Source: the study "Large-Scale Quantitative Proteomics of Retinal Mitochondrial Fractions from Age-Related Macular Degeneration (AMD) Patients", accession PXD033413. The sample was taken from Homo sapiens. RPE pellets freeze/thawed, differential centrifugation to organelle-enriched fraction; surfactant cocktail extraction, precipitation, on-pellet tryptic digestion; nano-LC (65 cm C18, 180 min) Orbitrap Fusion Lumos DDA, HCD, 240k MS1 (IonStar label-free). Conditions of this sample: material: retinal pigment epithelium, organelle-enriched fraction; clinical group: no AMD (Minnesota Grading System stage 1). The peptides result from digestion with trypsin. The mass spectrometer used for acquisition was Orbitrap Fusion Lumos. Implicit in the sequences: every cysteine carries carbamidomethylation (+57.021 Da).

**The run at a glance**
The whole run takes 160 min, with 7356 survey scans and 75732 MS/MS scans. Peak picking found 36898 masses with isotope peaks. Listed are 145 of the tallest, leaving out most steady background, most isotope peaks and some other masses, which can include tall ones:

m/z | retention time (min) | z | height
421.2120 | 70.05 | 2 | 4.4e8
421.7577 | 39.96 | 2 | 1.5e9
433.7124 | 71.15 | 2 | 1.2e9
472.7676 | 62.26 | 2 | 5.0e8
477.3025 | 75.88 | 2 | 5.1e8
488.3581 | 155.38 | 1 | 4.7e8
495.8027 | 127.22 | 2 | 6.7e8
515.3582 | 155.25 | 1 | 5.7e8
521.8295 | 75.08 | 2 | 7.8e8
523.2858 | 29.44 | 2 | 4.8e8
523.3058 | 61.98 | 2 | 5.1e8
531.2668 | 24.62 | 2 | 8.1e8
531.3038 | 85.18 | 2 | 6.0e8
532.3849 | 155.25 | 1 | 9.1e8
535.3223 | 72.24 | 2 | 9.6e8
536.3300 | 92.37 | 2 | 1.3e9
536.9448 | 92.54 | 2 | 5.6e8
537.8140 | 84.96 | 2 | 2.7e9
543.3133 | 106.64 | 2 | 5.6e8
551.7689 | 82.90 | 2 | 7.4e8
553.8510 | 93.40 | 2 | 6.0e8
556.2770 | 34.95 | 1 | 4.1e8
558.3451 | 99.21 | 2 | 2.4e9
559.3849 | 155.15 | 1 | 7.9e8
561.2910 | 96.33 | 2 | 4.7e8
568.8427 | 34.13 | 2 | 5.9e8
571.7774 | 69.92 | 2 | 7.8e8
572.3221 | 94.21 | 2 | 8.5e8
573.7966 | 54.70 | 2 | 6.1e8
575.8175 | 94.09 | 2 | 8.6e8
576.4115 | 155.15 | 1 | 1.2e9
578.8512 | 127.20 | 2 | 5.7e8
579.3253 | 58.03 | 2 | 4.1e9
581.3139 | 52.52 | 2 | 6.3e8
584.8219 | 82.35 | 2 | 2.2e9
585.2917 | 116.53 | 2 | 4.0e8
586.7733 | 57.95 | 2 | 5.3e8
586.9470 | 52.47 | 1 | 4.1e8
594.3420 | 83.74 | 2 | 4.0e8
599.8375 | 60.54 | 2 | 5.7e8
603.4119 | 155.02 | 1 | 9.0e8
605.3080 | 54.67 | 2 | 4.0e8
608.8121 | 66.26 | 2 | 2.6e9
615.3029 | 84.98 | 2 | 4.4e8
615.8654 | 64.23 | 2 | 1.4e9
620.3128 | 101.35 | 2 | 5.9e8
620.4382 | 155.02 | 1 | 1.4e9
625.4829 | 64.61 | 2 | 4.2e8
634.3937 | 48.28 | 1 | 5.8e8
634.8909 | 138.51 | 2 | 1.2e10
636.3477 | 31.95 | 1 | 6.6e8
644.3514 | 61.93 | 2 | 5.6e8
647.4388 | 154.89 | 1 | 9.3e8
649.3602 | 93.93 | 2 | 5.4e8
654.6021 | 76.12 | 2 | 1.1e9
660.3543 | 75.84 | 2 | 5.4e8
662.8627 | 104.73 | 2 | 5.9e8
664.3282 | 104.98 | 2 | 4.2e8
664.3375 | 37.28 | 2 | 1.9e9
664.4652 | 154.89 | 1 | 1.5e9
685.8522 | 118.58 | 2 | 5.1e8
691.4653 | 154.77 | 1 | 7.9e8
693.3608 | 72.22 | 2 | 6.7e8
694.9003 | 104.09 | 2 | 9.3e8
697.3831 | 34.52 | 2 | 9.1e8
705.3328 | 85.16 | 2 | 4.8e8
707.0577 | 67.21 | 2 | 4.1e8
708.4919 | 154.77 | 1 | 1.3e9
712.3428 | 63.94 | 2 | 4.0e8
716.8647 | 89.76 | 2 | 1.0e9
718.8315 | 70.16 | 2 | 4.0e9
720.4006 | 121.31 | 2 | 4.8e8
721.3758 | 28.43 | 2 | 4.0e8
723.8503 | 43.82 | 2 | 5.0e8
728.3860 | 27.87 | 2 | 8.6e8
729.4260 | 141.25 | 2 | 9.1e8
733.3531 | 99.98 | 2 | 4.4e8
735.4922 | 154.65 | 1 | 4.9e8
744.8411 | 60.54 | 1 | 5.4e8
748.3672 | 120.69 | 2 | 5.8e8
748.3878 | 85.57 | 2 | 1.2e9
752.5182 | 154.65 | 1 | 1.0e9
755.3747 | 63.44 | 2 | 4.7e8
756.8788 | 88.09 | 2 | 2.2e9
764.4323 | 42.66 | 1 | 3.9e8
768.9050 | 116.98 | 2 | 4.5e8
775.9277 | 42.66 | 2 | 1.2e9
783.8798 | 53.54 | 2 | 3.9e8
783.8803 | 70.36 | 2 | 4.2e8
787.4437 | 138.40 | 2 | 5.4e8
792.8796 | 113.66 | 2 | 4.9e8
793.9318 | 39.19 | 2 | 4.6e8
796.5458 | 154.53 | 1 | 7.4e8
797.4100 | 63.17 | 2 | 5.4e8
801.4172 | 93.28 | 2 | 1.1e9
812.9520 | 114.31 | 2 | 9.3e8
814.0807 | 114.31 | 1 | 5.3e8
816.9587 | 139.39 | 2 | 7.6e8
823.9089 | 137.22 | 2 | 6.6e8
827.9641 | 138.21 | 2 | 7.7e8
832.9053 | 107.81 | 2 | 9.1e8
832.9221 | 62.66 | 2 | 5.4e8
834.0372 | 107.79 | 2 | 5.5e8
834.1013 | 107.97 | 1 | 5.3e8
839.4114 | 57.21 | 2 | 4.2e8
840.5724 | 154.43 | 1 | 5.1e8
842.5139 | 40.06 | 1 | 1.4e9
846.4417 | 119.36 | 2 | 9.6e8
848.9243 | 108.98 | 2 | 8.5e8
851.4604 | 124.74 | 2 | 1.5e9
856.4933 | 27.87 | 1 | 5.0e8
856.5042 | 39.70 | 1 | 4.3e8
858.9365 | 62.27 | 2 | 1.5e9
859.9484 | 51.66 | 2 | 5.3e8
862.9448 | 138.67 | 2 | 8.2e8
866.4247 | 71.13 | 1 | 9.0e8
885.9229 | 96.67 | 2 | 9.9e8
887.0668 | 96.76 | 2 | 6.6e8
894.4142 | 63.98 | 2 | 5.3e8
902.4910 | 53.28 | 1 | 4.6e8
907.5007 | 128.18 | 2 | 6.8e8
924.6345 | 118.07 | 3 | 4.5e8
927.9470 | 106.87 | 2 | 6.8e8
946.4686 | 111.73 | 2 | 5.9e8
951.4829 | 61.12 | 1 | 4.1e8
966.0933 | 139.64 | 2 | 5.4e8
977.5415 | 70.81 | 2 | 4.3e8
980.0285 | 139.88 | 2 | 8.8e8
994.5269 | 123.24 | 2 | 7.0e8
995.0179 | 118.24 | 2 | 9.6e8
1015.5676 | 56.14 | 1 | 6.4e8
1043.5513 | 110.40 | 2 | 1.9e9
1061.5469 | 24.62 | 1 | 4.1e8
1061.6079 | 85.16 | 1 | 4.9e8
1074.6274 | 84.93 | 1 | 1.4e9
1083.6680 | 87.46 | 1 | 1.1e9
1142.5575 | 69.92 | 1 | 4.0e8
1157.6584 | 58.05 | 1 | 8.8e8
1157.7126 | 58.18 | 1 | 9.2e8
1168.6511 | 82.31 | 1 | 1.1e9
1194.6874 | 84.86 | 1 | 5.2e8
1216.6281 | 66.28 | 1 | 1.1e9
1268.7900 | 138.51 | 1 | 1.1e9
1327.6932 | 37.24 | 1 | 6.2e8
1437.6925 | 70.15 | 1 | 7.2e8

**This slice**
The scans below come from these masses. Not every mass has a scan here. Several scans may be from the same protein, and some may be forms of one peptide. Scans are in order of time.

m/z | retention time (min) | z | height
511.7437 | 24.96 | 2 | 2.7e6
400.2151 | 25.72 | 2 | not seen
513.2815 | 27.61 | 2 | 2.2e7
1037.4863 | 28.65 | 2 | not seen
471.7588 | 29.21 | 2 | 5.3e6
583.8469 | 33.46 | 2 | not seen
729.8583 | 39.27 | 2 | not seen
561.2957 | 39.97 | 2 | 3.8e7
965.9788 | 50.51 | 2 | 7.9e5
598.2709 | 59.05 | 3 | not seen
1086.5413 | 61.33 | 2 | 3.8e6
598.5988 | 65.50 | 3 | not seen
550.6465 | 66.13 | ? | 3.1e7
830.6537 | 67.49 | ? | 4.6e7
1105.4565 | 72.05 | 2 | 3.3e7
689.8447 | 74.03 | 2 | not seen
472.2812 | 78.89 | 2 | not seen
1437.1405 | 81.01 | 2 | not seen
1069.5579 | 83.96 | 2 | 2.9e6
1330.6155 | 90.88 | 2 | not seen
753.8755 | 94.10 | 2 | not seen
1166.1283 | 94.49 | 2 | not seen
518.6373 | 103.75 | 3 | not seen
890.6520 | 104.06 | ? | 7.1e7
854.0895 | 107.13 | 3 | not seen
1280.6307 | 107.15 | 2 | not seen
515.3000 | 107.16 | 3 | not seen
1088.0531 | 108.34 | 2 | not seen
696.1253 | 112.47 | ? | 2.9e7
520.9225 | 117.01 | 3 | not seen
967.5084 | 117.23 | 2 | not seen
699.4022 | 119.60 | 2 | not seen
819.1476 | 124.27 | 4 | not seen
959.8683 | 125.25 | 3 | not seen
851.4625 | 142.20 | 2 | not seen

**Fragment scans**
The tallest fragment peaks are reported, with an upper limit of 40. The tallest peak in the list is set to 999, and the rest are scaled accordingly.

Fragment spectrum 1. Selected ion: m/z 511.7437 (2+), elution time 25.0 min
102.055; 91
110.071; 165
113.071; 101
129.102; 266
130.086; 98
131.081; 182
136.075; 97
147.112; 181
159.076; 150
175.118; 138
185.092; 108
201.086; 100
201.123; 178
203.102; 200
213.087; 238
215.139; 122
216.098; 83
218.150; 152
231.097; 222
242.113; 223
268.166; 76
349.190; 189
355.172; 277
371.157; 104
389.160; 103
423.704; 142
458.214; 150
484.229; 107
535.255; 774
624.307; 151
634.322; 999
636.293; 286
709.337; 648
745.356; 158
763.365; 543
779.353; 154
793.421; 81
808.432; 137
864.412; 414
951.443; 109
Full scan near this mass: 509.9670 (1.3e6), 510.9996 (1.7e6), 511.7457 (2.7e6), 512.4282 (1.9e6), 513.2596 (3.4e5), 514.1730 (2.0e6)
Assigned peaks:
147.112 y1 +K
218.150 y2 +A
349.190 y3 +M
535.255 y5 +GE
634.322 y6 +V
763.365 y7 +E
864.412 y8 +T
951.443 y9 +S
159.076 b2 +AS
129.102 y1-H2O
130.086 y1-NH3
201.123 y2-NH3
745.356 y7-H2O
423.704 y8-H2O++
242.113 b3-H2O
371.157 b4-H2O
131.081 a2
203.102 internal TE-CO
213.087 internal TE-H2O
231.097 internal TE
102.055 immonium E
Best hit: ASTEVGEMAK [99%]

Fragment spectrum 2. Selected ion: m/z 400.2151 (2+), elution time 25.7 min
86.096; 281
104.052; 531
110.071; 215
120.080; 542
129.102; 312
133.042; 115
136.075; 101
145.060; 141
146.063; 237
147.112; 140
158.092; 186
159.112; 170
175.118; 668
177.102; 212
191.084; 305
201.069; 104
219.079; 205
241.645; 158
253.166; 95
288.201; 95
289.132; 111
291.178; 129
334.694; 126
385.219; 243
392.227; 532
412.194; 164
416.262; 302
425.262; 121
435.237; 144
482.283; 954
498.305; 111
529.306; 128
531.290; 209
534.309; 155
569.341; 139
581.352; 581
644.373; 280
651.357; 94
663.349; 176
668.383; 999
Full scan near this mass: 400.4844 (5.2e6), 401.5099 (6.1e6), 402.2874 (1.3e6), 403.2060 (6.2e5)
Assigned peaks:
175.118 y1 +R
288.201 y2 +L
425.262 y3 +H
482.283 y4 +G
241.645 y4++
581.352 y5 +V
291.178 y5++
668.383 y6 +S
334.694 y6++
219.079 b2 +MS
158.092 y1-NH3
651.357 y6-NH3
201.069 b2-H2O
191.084 a2
86.096 immonium L/I
104.052 immonium M
110.071 immonium H
Best hit: MSVGHLR [99%]

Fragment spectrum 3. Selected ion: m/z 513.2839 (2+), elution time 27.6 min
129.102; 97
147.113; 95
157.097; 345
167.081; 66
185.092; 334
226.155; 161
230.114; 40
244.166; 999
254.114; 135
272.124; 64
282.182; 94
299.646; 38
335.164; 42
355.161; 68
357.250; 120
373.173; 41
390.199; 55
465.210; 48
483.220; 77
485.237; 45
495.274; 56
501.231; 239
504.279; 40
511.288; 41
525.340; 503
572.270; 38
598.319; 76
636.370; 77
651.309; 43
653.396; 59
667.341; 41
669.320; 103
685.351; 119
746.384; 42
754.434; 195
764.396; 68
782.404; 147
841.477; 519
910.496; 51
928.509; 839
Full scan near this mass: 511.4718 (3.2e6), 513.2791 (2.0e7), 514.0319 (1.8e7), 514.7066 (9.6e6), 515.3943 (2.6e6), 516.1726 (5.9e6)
Assigned peaks:
147.113 y1 +K
244.166 y2 +P
226.155 b2 +KP
782.404 b7
129.102 y1-H2O
764.396 b7-H2O
504.279 p-H2O++
355.161 internal EQP
Best hit: KPAEVEQPK [85%]

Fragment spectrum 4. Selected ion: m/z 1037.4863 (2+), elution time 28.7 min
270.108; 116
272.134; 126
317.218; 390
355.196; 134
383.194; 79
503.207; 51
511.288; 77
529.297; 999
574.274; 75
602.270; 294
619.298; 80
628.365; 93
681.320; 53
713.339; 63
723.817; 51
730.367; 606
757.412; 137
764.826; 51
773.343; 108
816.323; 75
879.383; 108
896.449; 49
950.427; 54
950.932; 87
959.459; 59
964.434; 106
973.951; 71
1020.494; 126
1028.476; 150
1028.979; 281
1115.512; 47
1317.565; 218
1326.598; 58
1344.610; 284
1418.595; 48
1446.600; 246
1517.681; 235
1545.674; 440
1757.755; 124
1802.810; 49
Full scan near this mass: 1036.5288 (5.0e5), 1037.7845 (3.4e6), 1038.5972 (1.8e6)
Assigned peaks:
317.218 y3 +GIK
529.297 y5 +PD
628.365 y6 +V
757.412 y7 +E
959.459 y9 +SD
1344.610 y12 +PCQ
272.134 b2 +RD
503.207 b4 +CA
602.270 b5 +V
730.367 b6 +K
1115.512 b9 +PCQ
1317.565 b11 +SD
1446.600 b12 +E
723.817 b12++
1545.674 b13 +V
773.343 b13++
1757.755 b15 +PD
879.383 b15++
964.434 b17++ +GI
511.288 y5-H2O
1326.598 y12-H2O
950.427 y17-H2O++
950.932 y17-NH3++
713.339 b6-NH3
764.826 b13-NH3++
574.274 a5
1517.681 a13
1028.476 p-H2O++
1028.979 p-NH3++
270.108 internal PDG
383.194 internal PDGI
Best hit: RDCAVKPCQSDEVPDGIK [99%]

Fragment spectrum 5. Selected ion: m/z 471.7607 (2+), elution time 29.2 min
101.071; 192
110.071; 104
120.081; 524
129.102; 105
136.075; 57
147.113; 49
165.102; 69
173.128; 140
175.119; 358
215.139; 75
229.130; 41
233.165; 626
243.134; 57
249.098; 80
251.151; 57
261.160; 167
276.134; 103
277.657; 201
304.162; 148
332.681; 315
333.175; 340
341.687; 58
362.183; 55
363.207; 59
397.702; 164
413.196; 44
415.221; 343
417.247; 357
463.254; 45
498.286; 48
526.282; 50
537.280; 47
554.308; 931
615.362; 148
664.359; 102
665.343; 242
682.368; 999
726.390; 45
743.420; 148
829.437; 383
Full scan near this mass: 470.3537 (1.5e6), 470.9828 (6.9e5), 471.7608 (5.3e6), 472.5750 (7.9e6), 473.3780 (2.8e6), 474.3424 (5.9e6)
Assigned peaks:
175.119 y1 +R
304.162 y2 +E
417.247 y3 +L
554.308 y4 +H
277.657 y4++
682.368 y5 +Q
341.687 y5++
829.437 y6 +F
415.221 y6++
261.160 b2 +LF
526.282 b4 +QH
537.280 y4-NH3
664.359 y5-H2O
665.343 y5-NH3
332.681 y5-H2O++
333.175 y5-NH3++
233.165 a2
498.286 a4
463.254 p-NH3++
215.139 internal LE-CO
243.134 internal LE
251.151 internal HL
276.134 internal FQ
413.196 internal FQH
101.071 immonium Q
110.071 immonium H
120.081 immonium F
Best hit: LFQHLER [99%]

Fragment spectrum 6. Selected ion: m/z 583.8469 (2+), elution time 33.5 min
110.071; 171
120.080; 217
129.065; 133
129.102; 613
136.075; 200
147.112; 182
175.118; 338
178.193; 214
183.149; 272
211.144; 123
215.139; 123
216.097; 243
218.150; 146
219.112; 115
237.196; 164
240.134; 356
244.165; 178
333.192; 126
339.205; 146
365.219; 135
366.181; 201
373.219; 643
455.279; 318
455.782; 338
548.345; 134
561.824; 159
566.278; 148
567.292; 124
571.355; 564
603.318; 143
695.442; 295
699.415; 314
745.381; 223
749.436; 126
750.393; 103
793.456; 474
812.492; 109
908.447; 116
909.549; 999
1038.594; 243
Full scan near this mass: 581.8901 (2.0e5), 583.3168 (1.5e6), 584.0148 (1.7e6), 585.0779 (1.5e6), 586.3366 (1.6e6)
Assigned peaks:
175.118 y1 +R
571.355 y5
699.415 y6 +Q
812.492 y7 +I
909.549 y8 +P
455.279 y8++
1038.594 y9 +E
240.134 b2-H2O
339.205 internal PIQ
455.782 y8++ isotope
Best hit: KEPIQPSVLR [99%]

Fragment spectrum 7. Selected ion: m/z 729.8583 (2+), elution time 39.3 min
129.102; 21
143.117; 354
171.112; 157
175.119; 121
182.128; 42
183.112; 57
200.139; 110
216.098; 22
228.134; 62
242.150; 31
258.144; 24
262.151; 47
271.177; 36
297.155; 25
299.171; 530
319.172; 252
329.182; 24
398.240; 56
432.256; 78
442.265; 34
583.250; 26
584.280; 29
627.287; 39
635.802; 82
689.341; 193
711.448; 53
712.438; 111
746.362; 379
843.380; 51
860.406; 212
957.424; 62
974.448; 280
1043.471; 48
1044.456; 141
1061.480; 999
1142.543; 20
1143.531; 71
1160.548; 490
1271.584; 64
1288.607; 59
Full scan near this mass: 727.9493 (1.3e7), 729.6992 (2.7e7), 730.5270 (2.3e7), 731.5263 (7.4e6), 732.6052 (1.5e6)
Assigned peaks:
175.119 y1 +R
262.151 y2 +S
319.172 y3 +G
432.256 y4 +L
689.341 y6 +PC
746.362 y7 +G
860.406 y8 +N
974.448 y9 +N
1061.480 y10 +S
1160.548 y11 +V
1288.607 y12 +Q
171.112 b2 +GI
299.171 b3 +Q
398.240 b4 +V
843.380 y8-NH3
957.424 y9-NH3
1043.471 y10-H2O
1044.456 y10-NH3
1142.543 y11-H2O
1143.531 y11-NH3
1271.584 y12-NH3
635.802 y12-H2O++
143.117 a2
271.177 a3
200.139 internal QV-CO
228.134 internal QV
242.150 internal IQ
258.144 internal LGS
Best hit: GIQVSNNGPCLGSR [99%]

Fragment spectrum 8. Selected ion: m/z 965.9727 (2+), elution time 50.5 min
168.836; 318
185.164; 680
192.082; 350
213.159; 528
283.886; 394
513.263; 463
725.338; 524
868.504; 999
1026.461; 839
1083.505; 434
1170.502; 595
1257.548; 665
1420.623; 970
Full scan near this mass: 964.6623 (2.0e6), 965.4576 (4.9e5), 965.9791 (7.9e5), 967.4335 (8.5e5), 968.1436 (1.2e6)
Assigned peaks:
1026.461 y8
1083.505 y9 +G
1257.548 y11 +SS
1420.623 y12 +Y
213.159 b2 +IV
185.164 a2
Best hit: IVIGQYSSGPSETNHWR [90%]

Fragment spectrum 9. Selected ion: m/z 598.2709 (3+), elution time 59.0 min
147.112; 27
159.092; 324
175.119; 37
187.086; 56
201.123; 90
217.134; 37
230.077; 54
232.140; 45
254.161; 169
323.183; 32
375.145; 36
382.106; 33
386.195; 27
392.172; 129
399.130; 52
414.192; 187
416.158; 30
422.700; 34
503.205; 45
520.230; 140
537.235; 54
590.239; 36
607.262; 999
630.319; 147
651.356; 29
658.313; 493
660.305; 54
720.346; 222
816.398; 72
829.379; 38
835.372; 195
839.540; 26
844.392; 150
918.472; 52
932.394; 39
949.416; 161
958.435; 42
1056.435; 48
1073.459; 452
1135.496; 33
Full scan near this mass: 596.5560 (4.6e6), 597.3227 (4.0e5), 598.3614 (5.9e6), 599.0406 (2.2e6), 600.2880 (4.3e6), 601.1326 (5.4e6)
Assigned peaks:
175.119 y1 +R
232.140 y2 +G
392.172 y3 +C
520.230 y4 +Q
607.262 y5 +S
720.346 y6 +I
835.372 y7 +D
949.416 y8 +N
1135.496 y9 +W
254.161 b2 +RP
414.192 b3 +C
658.313 b5 +PF
844.392 b6 +W
422.700 b6++
958.435 b7 +N
1073.459 b8 +D
537.235 b8++
375.145 y3-NH3
503.205 y4-NH3
590.239 y5-NH3
932.394 y8-NH3
1056.435 b8-NH3
386.195 a3
630.319 a5
816.398 a6
201.123 internal IS
230.077 internal ND
416.158 internal WND
159.092 immonium W
Best hit: RPCPFWNDISQCGR [99%]

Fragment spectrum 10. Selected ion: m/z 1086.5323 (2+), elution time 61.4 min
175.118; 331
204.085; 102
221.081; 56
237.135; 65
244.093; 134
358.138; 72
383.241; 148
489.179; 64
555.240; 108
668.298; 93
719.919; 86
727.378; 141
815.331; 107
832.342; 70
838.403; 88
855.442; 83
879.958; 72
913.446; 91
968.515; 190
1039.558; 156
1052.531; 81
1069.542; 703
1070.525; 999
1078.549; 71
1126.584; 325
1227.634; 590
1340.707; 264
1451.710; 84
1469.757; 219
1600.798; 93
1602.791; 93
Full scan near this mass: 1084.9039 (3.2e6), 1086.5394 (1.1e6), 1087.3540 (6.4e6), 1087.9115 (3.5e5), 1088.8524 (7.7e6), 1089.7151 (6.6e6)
Assigned peaks:
383.241 y3 +HVK
727.378 y6 +SEQ
968.515 y8 +LQ
1039.558 y9 +A
1126.584 y10 +S
1227.634 y11 +T
1340.707 y12 +I
1469.757 y13 +E
1600.798 y14 +M
832.342 b7
838.403 y7-NH3
913.446 y16-H2O++
555.240 b5-NH3
815.331 b7-NH3
237.135 internal HV
244.093 internal NE
358.138 internal NEN
489.179 internal NENM
Best hit: LTNENMEITSALQSEQHVK [99%]

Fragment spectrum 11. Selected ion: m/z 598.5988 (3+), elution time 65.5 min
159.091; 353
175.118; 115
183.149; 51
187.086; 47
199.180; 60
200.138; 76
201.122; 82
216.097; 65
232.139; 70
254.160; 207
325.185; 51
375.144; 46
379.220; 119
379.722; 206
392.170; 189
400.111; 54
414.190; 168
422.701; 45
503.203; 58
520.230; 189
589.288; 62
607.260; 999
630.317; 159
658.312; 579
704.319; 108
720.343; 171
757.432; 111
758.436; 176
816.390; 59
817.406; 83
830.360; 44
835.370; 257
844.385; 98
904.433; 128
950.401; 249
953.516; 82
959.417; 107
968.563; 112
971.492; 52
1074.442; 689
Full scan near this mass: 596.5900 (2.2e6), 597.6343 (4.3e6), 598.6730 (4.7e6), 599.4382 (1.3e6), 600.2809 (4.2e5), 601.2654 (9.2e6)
Relative to scan 9, the neutral mass is about 0.98 Da heavier. The peaks in common include scan 9's b6++, y1, y2, y3, y4, y5, y6 and y7. Shifted by that mass: that scan's b7 to 959.417, b8 to 1074.442, y8 to 950.401.
Assigned peaks:
175.118 y1 +R
232.139 y2 +G
392.170 y3 +C
520.230 y4 +Q
607.260 y5 +S
720.343 y6 +I
835.370 y7 +D
950.401 y8 +N(+0.98)
254.160 b2 +RP
414.190 b3 +C
658.312 b5 +PF
844.385 b6 +W
422.701 b6++
959.417 b7 +N(+0.98)
1074.442 b8 +D
375.144 y3-NH3
503.203 y4-NH3
630.317 a5
816.390 a6
201.122 internal IS
216.097 internal SQ
159.091 immonium W
Best hit: RPCPFWN(+0.98)DISQCGR [99%]

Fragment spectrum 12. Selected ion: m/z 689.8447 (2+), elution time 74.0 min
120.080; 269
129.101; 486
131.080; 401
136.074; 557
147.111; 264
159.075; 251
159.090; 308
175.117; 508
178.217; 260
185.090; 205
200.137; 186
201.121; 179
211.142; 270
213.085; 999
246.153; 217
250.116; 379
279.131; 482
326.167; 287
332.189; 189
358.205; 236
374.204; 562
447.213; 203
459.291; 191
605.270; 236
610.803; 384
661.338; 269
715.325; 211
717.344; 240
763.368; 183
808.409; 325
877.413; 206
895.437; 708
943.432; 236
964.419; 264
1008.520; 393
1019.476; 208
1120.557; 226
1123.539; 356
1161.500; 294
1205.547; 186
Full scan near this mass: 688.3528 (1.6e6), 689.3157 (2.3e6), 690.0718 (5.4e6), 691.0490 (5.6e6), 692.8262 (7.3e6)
Assigned peaks:
147.111 y1 +K
332.189 y3 +AN
447.213 y4 +D
661.338 y6 +TI
808.409 y7 +F
895.437 y8 +S
1008.520 y9 +I
1123.539 y10 +D
610.803 y11++ +P
159.075 b2 +SA
129.101 y1-H2O
131.080 a2
326.167 internal PDI
120.080 immonium F
Best hit: SAPDISFTIDANK [99%]

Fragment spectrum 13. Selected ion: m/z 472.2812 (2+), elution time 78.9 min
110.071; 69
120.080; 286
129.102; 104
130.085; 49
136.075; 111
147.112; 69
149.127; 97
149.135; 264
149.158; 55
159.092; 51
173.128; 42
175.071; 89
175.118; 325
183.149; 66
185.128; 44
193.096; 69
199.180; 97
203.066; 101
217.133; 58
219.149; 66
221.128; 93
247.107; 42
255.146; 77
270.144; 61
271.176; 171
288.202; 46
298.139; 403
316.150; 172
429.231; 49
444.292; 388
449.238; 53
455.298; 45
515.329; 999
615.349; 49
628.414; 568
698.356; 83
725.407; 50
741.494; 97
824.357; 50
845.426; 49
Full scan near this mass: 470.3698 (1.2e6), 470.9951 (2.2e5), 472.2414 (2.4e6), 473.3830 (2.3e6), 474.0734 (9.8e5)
Assigned peaks:
175.118 y1 +R
288.202 y2 +I
444.292 y4 +GV
515.329 y5 +A
628.414 y6 +I
741.494 y7 +L
203.066 b2 +DS
316.150 b3 +L
429.231 b4 +I
271.176 y2-NH3
298.139 b3-H2O
175.071 a2
185.128 internal IA
Best hit: DSLIAGVIR [99%]

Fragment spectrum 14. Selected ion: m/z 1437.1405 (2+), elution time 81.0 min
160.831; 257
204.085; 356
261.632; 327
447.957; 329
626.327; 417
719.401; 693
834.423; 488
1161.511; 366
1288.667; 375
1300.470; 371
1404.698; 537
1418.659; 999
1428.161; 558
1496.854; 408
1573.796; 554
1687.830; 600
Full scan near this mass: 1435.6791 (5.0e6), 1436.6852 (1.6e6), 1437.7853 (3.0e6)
Assigned peaks:
719.401 y7
834.423 y8 +D
1288.667 y12
1573.796 y15 +PST
1687.830 y16 +N
1300.470 b11
1428.161 p-H2O++
Best hit: SNEHDDCQVTNPSTGHLFDLSSLSGR [60%]

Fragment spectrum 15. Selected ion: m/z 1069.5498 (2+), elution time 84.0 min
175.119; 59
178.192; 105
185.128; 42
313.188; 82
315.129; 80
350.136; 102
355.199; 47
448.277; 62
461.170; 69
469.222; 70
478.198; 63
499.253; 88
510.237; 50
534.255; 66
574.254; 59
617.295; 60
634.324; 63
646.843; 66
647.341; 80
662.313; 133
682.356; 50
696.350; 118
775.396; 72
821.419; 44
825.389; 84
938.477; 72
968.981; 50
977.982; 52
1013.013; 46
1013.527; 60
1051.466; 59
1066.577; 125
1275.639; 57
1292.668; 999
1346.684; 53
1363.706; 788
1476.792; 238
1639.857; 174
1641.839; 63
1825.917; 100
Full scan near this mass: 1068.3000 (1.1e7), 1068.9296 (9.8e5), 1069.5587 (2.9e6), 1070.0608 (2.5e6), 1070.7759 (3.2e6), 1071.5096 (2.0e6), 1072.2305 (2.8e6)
Assigned peaks:
175.119 y1 +R
469.222 y3 +YM
696.350 y5 +NI
825.389 y6 +E
938.477 y7 +I
1066.577 y8 +K
1292.668 y10 +PE
646.843 y10++
1363.706 y11 +A
682.356 y11++
1476.792 y12 +I
1639.857 y13 +Y
1825.917 y15 +GE
1013.013 y17++ +AQ
185.128 b2 +LA
313.188 b3 +Q
499.253 b5 +GE
662.313 b6 +Y
775.396 b7 +I
1275.639 y10-NH3
1346.684 y11-NH3
968.981 y16-NH3++
634.324 a6
315.129 internal QGE
350.136 internal GEY
355.199 internal PEK
647.341 y10++ isotope
Best hit: LAQGEYIAPEKIENIYMR [99%]

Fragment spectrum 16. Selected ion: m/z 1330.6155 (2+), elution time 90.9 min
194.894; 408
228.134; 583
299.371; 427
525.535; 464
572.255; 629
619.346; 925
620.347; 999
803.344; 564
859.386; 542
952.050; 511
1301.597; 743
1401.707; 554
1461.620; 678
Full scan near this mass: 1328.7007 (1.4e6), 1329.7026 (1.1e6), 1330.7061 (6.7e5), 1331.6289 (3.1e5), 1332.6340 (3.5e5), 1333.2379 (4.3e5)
Assigned peaks:
803.344 y6
1301.597 y12
1461.620 y13 +C
228.134 b2 +IN
859.386 b8
Best hit: INICGSVDIVQCGPSSAVCMHDLK [60%]

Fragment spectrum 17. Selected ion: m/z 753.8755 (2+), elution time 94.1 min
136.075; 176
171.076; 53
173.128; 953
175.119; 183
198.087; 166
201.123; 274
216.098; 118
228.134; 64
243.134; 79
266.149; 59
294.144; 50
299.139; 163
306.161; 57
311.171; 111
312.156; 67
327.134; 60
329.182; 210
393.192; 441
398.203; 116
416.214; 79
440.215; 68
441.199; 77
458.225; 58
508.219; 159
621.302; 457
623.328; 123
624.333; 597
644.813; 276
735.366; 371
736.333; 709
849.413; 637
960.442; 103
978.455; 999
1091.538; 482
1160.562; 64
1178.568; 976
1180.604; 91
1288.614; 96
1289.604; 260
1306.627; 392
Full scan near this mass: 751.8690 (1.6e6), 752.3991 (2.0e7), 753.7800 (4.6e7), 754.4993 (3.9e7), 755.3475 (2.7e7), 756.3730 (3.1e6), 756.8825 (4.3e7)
Assigned peaks:
175.119 y1 +R
306.161 y2 +M
393.192 y3 +S
508.219 y4 +D
621.302 y5 +L
736.333 y6 +D
849.413 y7 +I
978.455 y8 +E
1091.538 y9 +L
1178.568 y10 +S
1306.627 y11 +Q
201.123 b2 +TV
329.182 b3 +Q
416.214 b4 +S
960.442 y8-H2O
1160.562 y10-H2O
1288.614 y11-H2O
1289.604 y11-NH3
644.813 y11-H2O++
311.171 b3-H2O
312.156 b3-NH3
398.203 b4-H2O
173.128 a2
198.087 internal QS-H2O
216.098 internal QS
228.134 internal VQ
243.134 internal LE
458.225 internal QSLE
Best hit: TVQSLEIDLDSMR [99%]

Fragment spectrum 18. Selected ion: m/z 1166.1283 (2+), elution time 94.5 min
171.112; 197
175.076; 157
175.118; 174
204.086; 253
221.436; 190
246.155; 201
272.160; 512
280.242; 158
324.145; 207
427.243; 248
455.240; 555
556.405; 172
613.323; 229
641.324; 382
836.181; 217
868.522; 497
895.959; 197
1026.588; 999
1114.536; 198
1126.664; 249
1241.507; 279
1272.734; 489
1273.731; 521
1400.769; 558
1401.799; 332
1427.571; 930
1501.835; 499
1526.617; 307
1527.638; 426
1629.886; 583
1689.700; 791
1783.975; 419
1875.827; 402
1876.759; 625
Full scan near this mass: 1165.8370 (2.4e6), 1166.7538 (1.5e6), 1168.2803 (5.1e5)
Assigned peaks: no assignments
Best hit: no confident match
Several fragments fit a peptide of similar m/z: AFVHWYVGEGMEEGEFSEAR, 2+, precursor 1165.51. Ions: y1 175.118, y2 246.155, b4 455.240, b5 641.324, y11 1241.507, y13 1427.571, y15 1689.700

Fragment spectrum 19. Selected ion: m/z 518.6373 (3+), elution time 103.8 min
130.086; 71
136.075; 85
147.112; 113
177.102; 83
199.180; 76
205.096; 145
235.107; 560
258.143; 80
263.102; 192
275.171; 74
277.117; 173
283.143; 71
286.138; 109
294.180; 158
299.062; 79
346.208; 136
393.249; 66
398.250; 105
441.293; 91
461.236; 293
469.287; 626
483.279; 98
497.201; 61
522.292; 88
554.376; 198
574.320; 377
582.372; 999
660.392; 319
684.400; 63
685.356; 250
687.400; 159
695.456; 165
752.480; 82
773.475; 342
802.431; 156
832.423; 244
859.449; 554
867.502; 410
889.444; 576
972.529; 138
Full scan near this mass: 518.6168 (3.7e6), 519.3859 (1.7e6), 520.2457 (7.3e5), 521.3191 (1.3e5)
Assigned peaks:
147.112 y1 +K
275.171 y2 +Q
346.208 y3 +A
461.236 y4 +D
574.320 y5 +L
687.400 y6 +L
802.431 y7 +D
859.449 y8 +G
972.529 y9 +L
398.250 b3 +RLQ
469.287 b4 +A
582.372 b5 +L
695.456 b6 +L
752.480 b7 +G
867.502 b8 +D
130.086 y1-NH3
258.143 y2-NH3
441.293 a4
554.376 a5
286.138 internal LGD
Best hit: RLQALLGDLLDAQK [99%]
Probable co-eluting peptide: FGFYEVFK, 2+, precursor 518.76. Ions: b2 205.096, y2 294.180, y3 393.249, y4 522.292, y5 685.356, y6 832.423, y7 889.444

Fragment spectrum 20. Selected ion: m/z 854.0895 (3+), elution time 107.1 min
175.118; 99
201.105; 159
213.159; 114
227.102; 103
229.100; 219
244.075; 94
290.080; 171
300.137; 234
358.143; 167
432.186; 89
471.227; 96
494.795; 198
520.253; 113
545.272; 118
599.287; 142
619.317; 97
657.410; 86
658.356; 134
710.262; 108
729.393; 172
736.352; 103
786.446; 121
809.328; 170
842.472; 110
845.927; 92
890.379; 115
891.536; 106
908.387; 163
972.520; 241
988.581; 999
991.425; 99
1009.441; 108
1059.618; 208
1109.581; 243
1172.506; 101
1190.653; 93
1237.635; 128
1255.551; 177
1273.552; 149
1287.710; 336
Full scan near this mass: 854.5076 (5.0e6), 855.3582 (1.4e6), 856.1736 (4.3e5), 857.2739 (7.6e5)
Assigned peaks:
891.536 y8
988.581 y9 +P
494.795 y9++
1059.618 y10 +A
1190.653 y11 +M
1287.710 y12 +P
290.080 b2 +EC
710.262 b6
809.328 b7 +V
908.387 b8 +V
1009.441 b9 +T
1172.506 b10 +Y
1273.552 b11 +T
890.379 b8-H2O
991.425 b9-H2O
1255.551 b11-H2O
201.105 internal PM-CO
227.102 internal PE
229.100 internal PM
300.137 internal PMA
432.186 internal PGNY
520.253 internal PEGHV
545.272 internal PGNYL
619.317 internal PEGHVV
658.356 internal PGNYLI
Best hit: ECPEGHVVTYTPMAPGNYLIAIK [99%]

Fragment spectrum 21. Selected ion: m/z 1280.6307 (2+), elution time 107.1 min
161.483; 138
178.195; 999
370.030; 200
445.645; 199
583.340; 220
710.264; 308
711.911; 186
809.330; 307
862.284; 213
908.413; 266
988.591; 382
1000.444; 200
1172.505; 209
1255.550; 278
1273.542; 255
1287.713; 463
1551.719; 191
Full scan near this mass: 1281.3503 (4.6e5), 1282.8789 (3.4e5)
Same neutral mass as scan 20, at another charge and at about the same time. Recurring here: that scan's b6, b7, b10, b11, y9 and y12.
Assigned peaks:
988.591 y9
1287.713 y12 +PMA
710.264 b6
809.330 b7 +V
1172.505 b10 +VTY
1273.542 b11 +T
1255.550 b11-H2O
Best hit: ECPEGHVVTYTPMAPGNYLIAIK [60%]

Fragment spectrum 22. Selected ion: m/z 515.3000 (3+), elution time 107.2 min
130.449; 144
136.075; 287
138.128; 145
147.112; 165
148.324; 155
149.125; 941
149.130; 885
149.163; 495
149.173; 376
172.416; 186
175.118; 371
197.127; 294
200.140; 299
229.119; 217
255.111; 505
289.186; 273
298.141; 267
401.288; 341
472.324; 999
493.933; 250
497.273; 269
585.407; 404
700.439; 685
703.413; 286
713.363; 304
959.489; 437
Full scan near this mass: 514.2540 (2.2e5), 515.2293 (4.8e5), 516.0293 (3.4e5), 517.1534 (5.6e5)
Assigned peaks:
175.118 y1 +R
401.288 y3 +LL
472.324 y4 +A
585.407 y5 +L
700.439 y6 +D
200.140 b2 +AK
959.489 b9
713.363 b7-H2O
Best hit: AKVEAMTLDLALLR [90%]

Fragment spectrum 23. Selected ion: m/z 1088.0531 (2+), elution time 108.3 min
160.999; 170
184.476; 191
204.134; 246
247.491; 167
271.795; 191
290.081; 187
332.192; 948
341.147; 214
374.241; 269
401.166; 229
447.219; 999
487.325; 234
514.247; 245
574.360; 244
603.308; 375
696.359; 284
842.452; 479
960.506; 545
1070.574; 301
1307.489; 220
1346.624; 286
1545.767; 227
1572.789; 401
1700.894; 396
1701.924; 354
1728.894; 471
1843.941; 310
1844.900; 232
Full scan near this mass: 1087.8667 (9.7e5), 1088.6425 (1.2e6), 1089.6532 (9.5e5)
Assigned peaks:
204.134 y2 +GK
332.192 y4 +GA
447.219 y5 +N(+0.98)
603.308 y7 +GV
1346.624 b12
1572.789 b14 +LL
1728.894 b16 +GV
1843.941 b17 +N(+0.98)
1700.894 a16
290.081 internal EC
Best hit: LCLGVRPGECFGLLGVN(+0.98)GAGK [85%]

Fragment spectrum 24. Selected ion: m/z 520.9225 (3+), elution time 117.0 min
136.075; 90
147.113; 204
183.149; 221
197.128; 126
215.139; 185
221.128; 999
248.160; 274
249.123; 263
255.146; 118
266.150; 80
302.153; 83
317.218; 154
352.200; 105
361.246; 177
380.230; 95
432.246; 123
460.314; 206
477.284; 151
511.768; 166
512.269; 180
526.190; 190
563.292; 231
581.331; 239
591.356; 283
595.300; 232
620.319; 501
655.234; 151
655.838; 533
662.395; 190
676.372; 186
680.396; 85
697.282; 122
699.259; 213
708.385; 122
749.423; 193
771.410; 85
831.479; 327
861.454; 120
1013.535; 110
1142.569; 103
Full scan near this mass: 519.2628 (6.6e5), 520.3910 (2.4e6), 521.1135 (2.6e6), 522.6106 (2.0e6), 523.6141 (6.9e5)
Assigned peaks:
147.113 y1 +K
248.160 y2 +T
361.246 y3 +L
460.314 y4 +V
591.356 y5 +M
662.395 y6 +A
749.423 y7 +S
249.123 b2 +TF
699.259 b6
302.153 b3-H2O
221.128 a2
Best hit: TFAPEEISAMVLTK plus an aluminium ion in place of three protons (+23.958 Da), site not determined [90%]

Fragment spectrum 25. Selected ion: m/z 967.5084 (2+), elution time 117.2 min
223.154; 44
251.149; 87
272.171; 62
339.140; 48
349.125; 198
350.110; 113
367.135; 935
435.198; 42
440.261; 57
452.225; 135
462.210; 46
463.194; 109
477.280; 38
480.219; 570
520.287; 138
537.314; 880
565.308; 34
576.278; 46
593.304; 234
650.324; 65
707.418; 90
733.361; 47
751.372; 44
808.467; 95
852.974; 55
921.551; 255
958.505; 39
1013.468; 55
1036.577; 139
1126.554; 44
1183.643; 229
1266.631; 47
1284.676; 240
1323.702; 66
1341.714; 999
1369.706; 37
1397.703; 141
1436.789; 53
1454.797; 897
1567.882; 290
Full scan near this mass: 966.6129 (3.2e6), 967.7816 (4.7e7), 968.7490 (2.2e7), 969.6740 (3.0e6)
Assigned peaks:
272.171 y2 +PR
440.261 y4 +PA
537.314 y5 +P
707.418 y7 +GI
808.467 y8 +T
921.551 y9 +L
1036.577 y10 +D
1183.643 y11 +F
1341.714 y13 +GT
1454.797 y14 +L
1567.882 y15 +L
852.974 y16++ +H
367.135 b3 +DNH
480.219 b4 +L
593.304 b5 +L
650.324 b6 +G
751.372 b7 +T
1013.468 b9 +FD
1126.554 b10 +L
1397.703 b13 +TGI
520.287 y5-NH3
1323.702 y13-H2O
1436.789 y14-H2O
349.125 b3-H2O
350.110 b3-NH3
462.210 b4-H2O
463.194 b4-NH3
576.278 b5-NH3
733.361 b7-H2O
339.140 a3
452.225 a4
565.308 a5
1369.706 a13
958.505 p-H2O++
223.154 internal HL-CO
251.149 internal HL
Best hit: DNHLLGTFDLTGIPPAPR [99%]

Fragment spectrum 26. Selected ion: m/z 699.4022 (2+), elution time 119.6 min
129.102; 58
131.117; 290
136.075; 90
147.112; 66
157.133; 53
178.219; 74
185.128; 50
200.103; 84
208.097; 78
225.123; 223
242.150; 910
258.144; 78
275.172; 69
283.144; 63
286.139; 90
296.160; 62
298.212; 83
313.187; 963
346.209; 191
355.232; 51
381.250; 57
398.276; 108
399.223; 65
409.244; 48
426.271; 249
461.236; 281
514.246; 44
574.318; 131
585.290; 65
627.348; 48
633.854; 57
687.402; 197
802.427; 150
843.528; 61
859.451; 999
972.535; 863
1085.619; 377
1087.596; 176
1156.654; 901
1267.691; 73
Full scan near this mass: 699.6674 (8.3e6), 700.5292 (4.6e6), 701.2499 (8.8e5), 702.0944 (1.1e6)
Against scan 19, the neutral mass is about 156.10 Da lighter. Recurring here: that scan's y2, y3, y4, y5, y6, y7, y8 and y9. Shifted by that mass: scan 19's b3 to 242.150 (b2 here), b4 to 313.187 (b3 here), b5 to 426.271 (b4 here).
Assigned peaks:
147.112 y1 +K
275.172 y2 +Q
346.209 y3 +A
461.236 y4 +D
574.318 y5 +L
687.402 y6 +L
802.427 y7 +D
859.451 y8 +G
972.535 y9 +L
1085.619 y10 +L
1156.654 y11 +A
242.150 b2 +LQ
313.187 b3 +A
426.271 b4 +L
129.102 y1-H2O
258.144 y2-NH3
1267.691 y12-NH3
633.854 y12-H2O++
225.123 b2-NH3
296.160 b3-NH3
409.244 b4-NH3
398.276 a4
157.133 internal AL-CO
185.128 internal AL
200.103 internal QA
286.139 internal LGD
298.212 internal ALL
355.232 internal ALLG
399.223 internal LLGD
Best hit: LQALLGDLLDAQK [99%]

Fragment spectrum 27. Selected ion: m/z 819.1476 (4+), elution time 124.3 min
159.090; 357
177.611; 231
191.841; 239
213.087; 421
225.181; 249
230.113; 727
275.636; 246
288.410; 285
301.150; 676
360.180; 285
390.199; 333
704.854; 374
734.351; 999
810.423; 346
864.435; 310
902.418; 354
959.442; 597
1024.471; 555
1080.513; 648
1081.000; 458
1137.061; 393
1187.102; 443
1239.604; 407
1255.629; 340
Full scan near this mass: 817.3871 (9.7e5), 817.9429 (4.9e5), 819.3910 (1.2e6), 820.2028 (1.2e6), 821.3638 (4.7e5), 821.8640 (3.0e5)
Assigned peaks:
390.199 y3 +QDK
959.442 y16++
1080.513 y18++ +LE
1137.061 y19++ +L
230.113 b2 +TQ
301.150 b3 +A
902.418 b8
213.087 b2-NH3
159.090 immonium W
Best hit: TQAVGMWQVLLEDGVLNHVDQEHHFQDK [90%]

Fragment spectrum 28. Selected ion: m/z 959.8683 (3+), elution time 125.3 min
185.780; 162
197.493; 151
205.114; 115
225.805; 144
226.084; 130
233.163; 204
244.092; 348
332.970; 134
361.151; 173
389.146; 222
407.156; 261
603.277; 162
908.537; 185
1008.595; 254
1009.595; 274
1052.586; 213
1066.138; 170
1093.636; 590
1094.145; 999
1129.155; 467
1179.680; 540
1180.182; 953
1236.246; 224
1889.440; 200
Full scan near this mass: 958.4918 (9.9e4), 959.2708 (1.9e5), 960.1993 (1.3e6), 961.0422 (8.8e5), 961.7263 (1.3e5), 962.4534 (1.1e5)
Assigned peaks:
1052.586 y9
908.537 y16++
1008.595 y18++ +TV
1093.636 y20++ +GL
1129.155 y21++ +A
1179.680 y22++ +T
1236.246 y23++ +L
244.092 b2 +EN
407.156 b3 +Y
226.084 b2-H2O
389.146 b3-H2O
603.277 b5-H2O
1009.595 b19-H2O++
1094.145 y20++ isotope
1180.182 y22++ isotope
Best hit: ENYLTAGLTVGQVR(+14.02)PLVPLQPVTQNR [35%]

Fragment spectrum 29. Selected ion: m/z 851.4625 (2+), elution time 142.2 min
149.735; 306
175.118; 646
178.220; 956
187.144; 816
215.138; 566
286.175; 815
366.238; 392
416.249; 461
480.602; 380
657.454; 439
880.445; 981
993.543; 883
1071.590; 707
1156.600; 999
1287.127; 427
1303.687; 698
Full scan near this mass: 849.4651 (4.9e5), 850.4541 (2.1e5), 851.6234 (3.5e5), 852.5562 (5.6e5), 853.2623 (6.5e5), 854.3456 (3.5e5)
Assigned peaks:
175.118 y1 +R
880.445 y8
993.543 y9 +L
1156.600 y10 +Y
215.138 b2 +TI
286.175 b3 +A
187.144 a2
Best hit: TIALFYLGSFDSIVR [99%]

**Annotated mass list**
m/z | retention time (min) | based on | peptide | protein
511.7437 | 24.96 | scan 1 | ASTEVGEMAK | AK4
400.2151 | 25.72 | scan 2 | MSVGHLR | JAGN1
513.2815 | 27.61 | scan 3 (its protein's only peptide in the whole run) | KPAEVEQPK | TRDN (rests on one peptide)
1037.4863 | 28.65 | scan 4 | RDCAVKPCQSDEVPDGIK | ERO1A
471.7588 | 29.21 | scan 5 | LFQHLER | ABCA2
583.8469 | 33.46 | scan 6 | KEPIQPSVLR | SYT17
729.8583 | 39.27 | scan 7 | GIQVSNNGPCLGSR | ACSL1
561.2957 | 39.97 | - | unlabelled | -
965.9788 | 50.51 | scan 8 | IVIGQYSSGPSETNHWR | SYT17
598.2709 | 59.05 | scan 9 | RPCPFWNDISQCGR | ERO1A
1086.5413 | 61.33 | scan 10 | LTNENMEITSALQSEQHVK | GOLGA2
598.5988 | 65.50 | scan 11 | RPCPFWN(+0.98)DISQCGR | ERO1A
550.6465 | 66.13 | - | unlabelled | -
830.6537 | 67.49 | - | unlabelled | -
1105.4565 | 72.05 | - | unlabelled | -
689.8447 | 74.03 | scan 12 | SAPDISFTIDANK | DTNA
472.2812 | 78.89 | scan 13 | DSLIAGVIR | TBC1D17
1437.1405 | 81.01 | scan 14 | SNEHDDCQVTNPSTGHLFDLSSLSGR (uncertain) | IGF2R, if the peptide is right
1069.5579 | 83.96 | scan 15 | LAQGEYIAPEKIENIYMR | ACSL1
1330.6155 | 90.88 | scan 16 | INICGSVDIVQCGPSSAVCMHDLK (uncertain) | IGF2R, if the peptide is right
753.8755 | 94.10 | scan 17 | TVQSLEIDLDSMR | KRT18 (or a close relative)
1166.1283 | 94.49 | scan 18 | unlabelled | -
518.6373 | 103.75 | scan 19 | RLQALLGDLLDAQK | ABCA2
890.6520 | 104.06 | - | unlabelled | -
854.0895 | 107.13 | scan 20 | ECPEGHVVTYTPMAPGNYLIAIK | FLNC
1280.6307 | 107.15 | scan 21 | ECPEGHVVTYTPMAPGNYLIAIK (uncertain) | FLNC, if the peptide is right
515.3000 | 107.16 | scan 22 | AKVEAMTLDLALLR | WWOX
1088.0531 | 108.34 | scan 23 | LCLGVRPGECFGLLGVN(+0.98)GAGK | ABCA2
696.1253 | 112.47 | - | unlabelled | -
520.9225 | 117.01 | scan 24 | TFAPEEISAMVLTK plus an aluminium ion in place of three protons (+23.958 Da), site not determined | HSPA5
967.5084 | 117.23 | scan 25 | DNHLLGTFDLTGIPPAPR | HSPA5
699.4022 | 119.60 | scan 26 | LQALLGDLLDAQK | ABCA2
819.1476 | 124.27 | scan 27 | TQAVGMWQVLLEDGVLNHVDQEHHFQDK | RAPGEF4
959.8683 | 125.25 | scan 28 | ENYLTAGLTVGQVR(+14.02)PLVPLQPVTQNR (only a guess) | PKP2, if the peptide is right
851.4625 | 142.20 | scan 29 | TIALFYLGSFDSIVR | KDSR

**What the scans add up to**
- Scans 4, 9 and 11: 2 peptides of ERO1-like protein alpha (ERO1A, Q96HE7). These scans cover residues 83-114 of its 468 residues.
- Scans 5, 19, 23 and 26: 4 peptides of ATP-binding cassette sub-family A member 2 (ABCA2, Q9BZC7). These scans cover residues 318-331, 1291-1297 and 2073-2093 of its 2435 residues.
- Scans 6 and 8: 2 peptides of Synaptotagmin-17 (SYT17, Q9BSW7). These scans cover residues 136-145 and 425-441 of its 474 residues.
- Scans 7 and 15: 2 peptides of Long-chain-fatty-acid--CoA ligase 1 (ACSL1, P33121). These scans cover residues 99-112 and 562-579 of its 698 residues.
- Scans 24 and 25: 2 peptides of Endoplasmic reticulum chaperone BiP (HSPA5, P11021). These scans cover residues 139-152 and 475-492 of its 654 residues.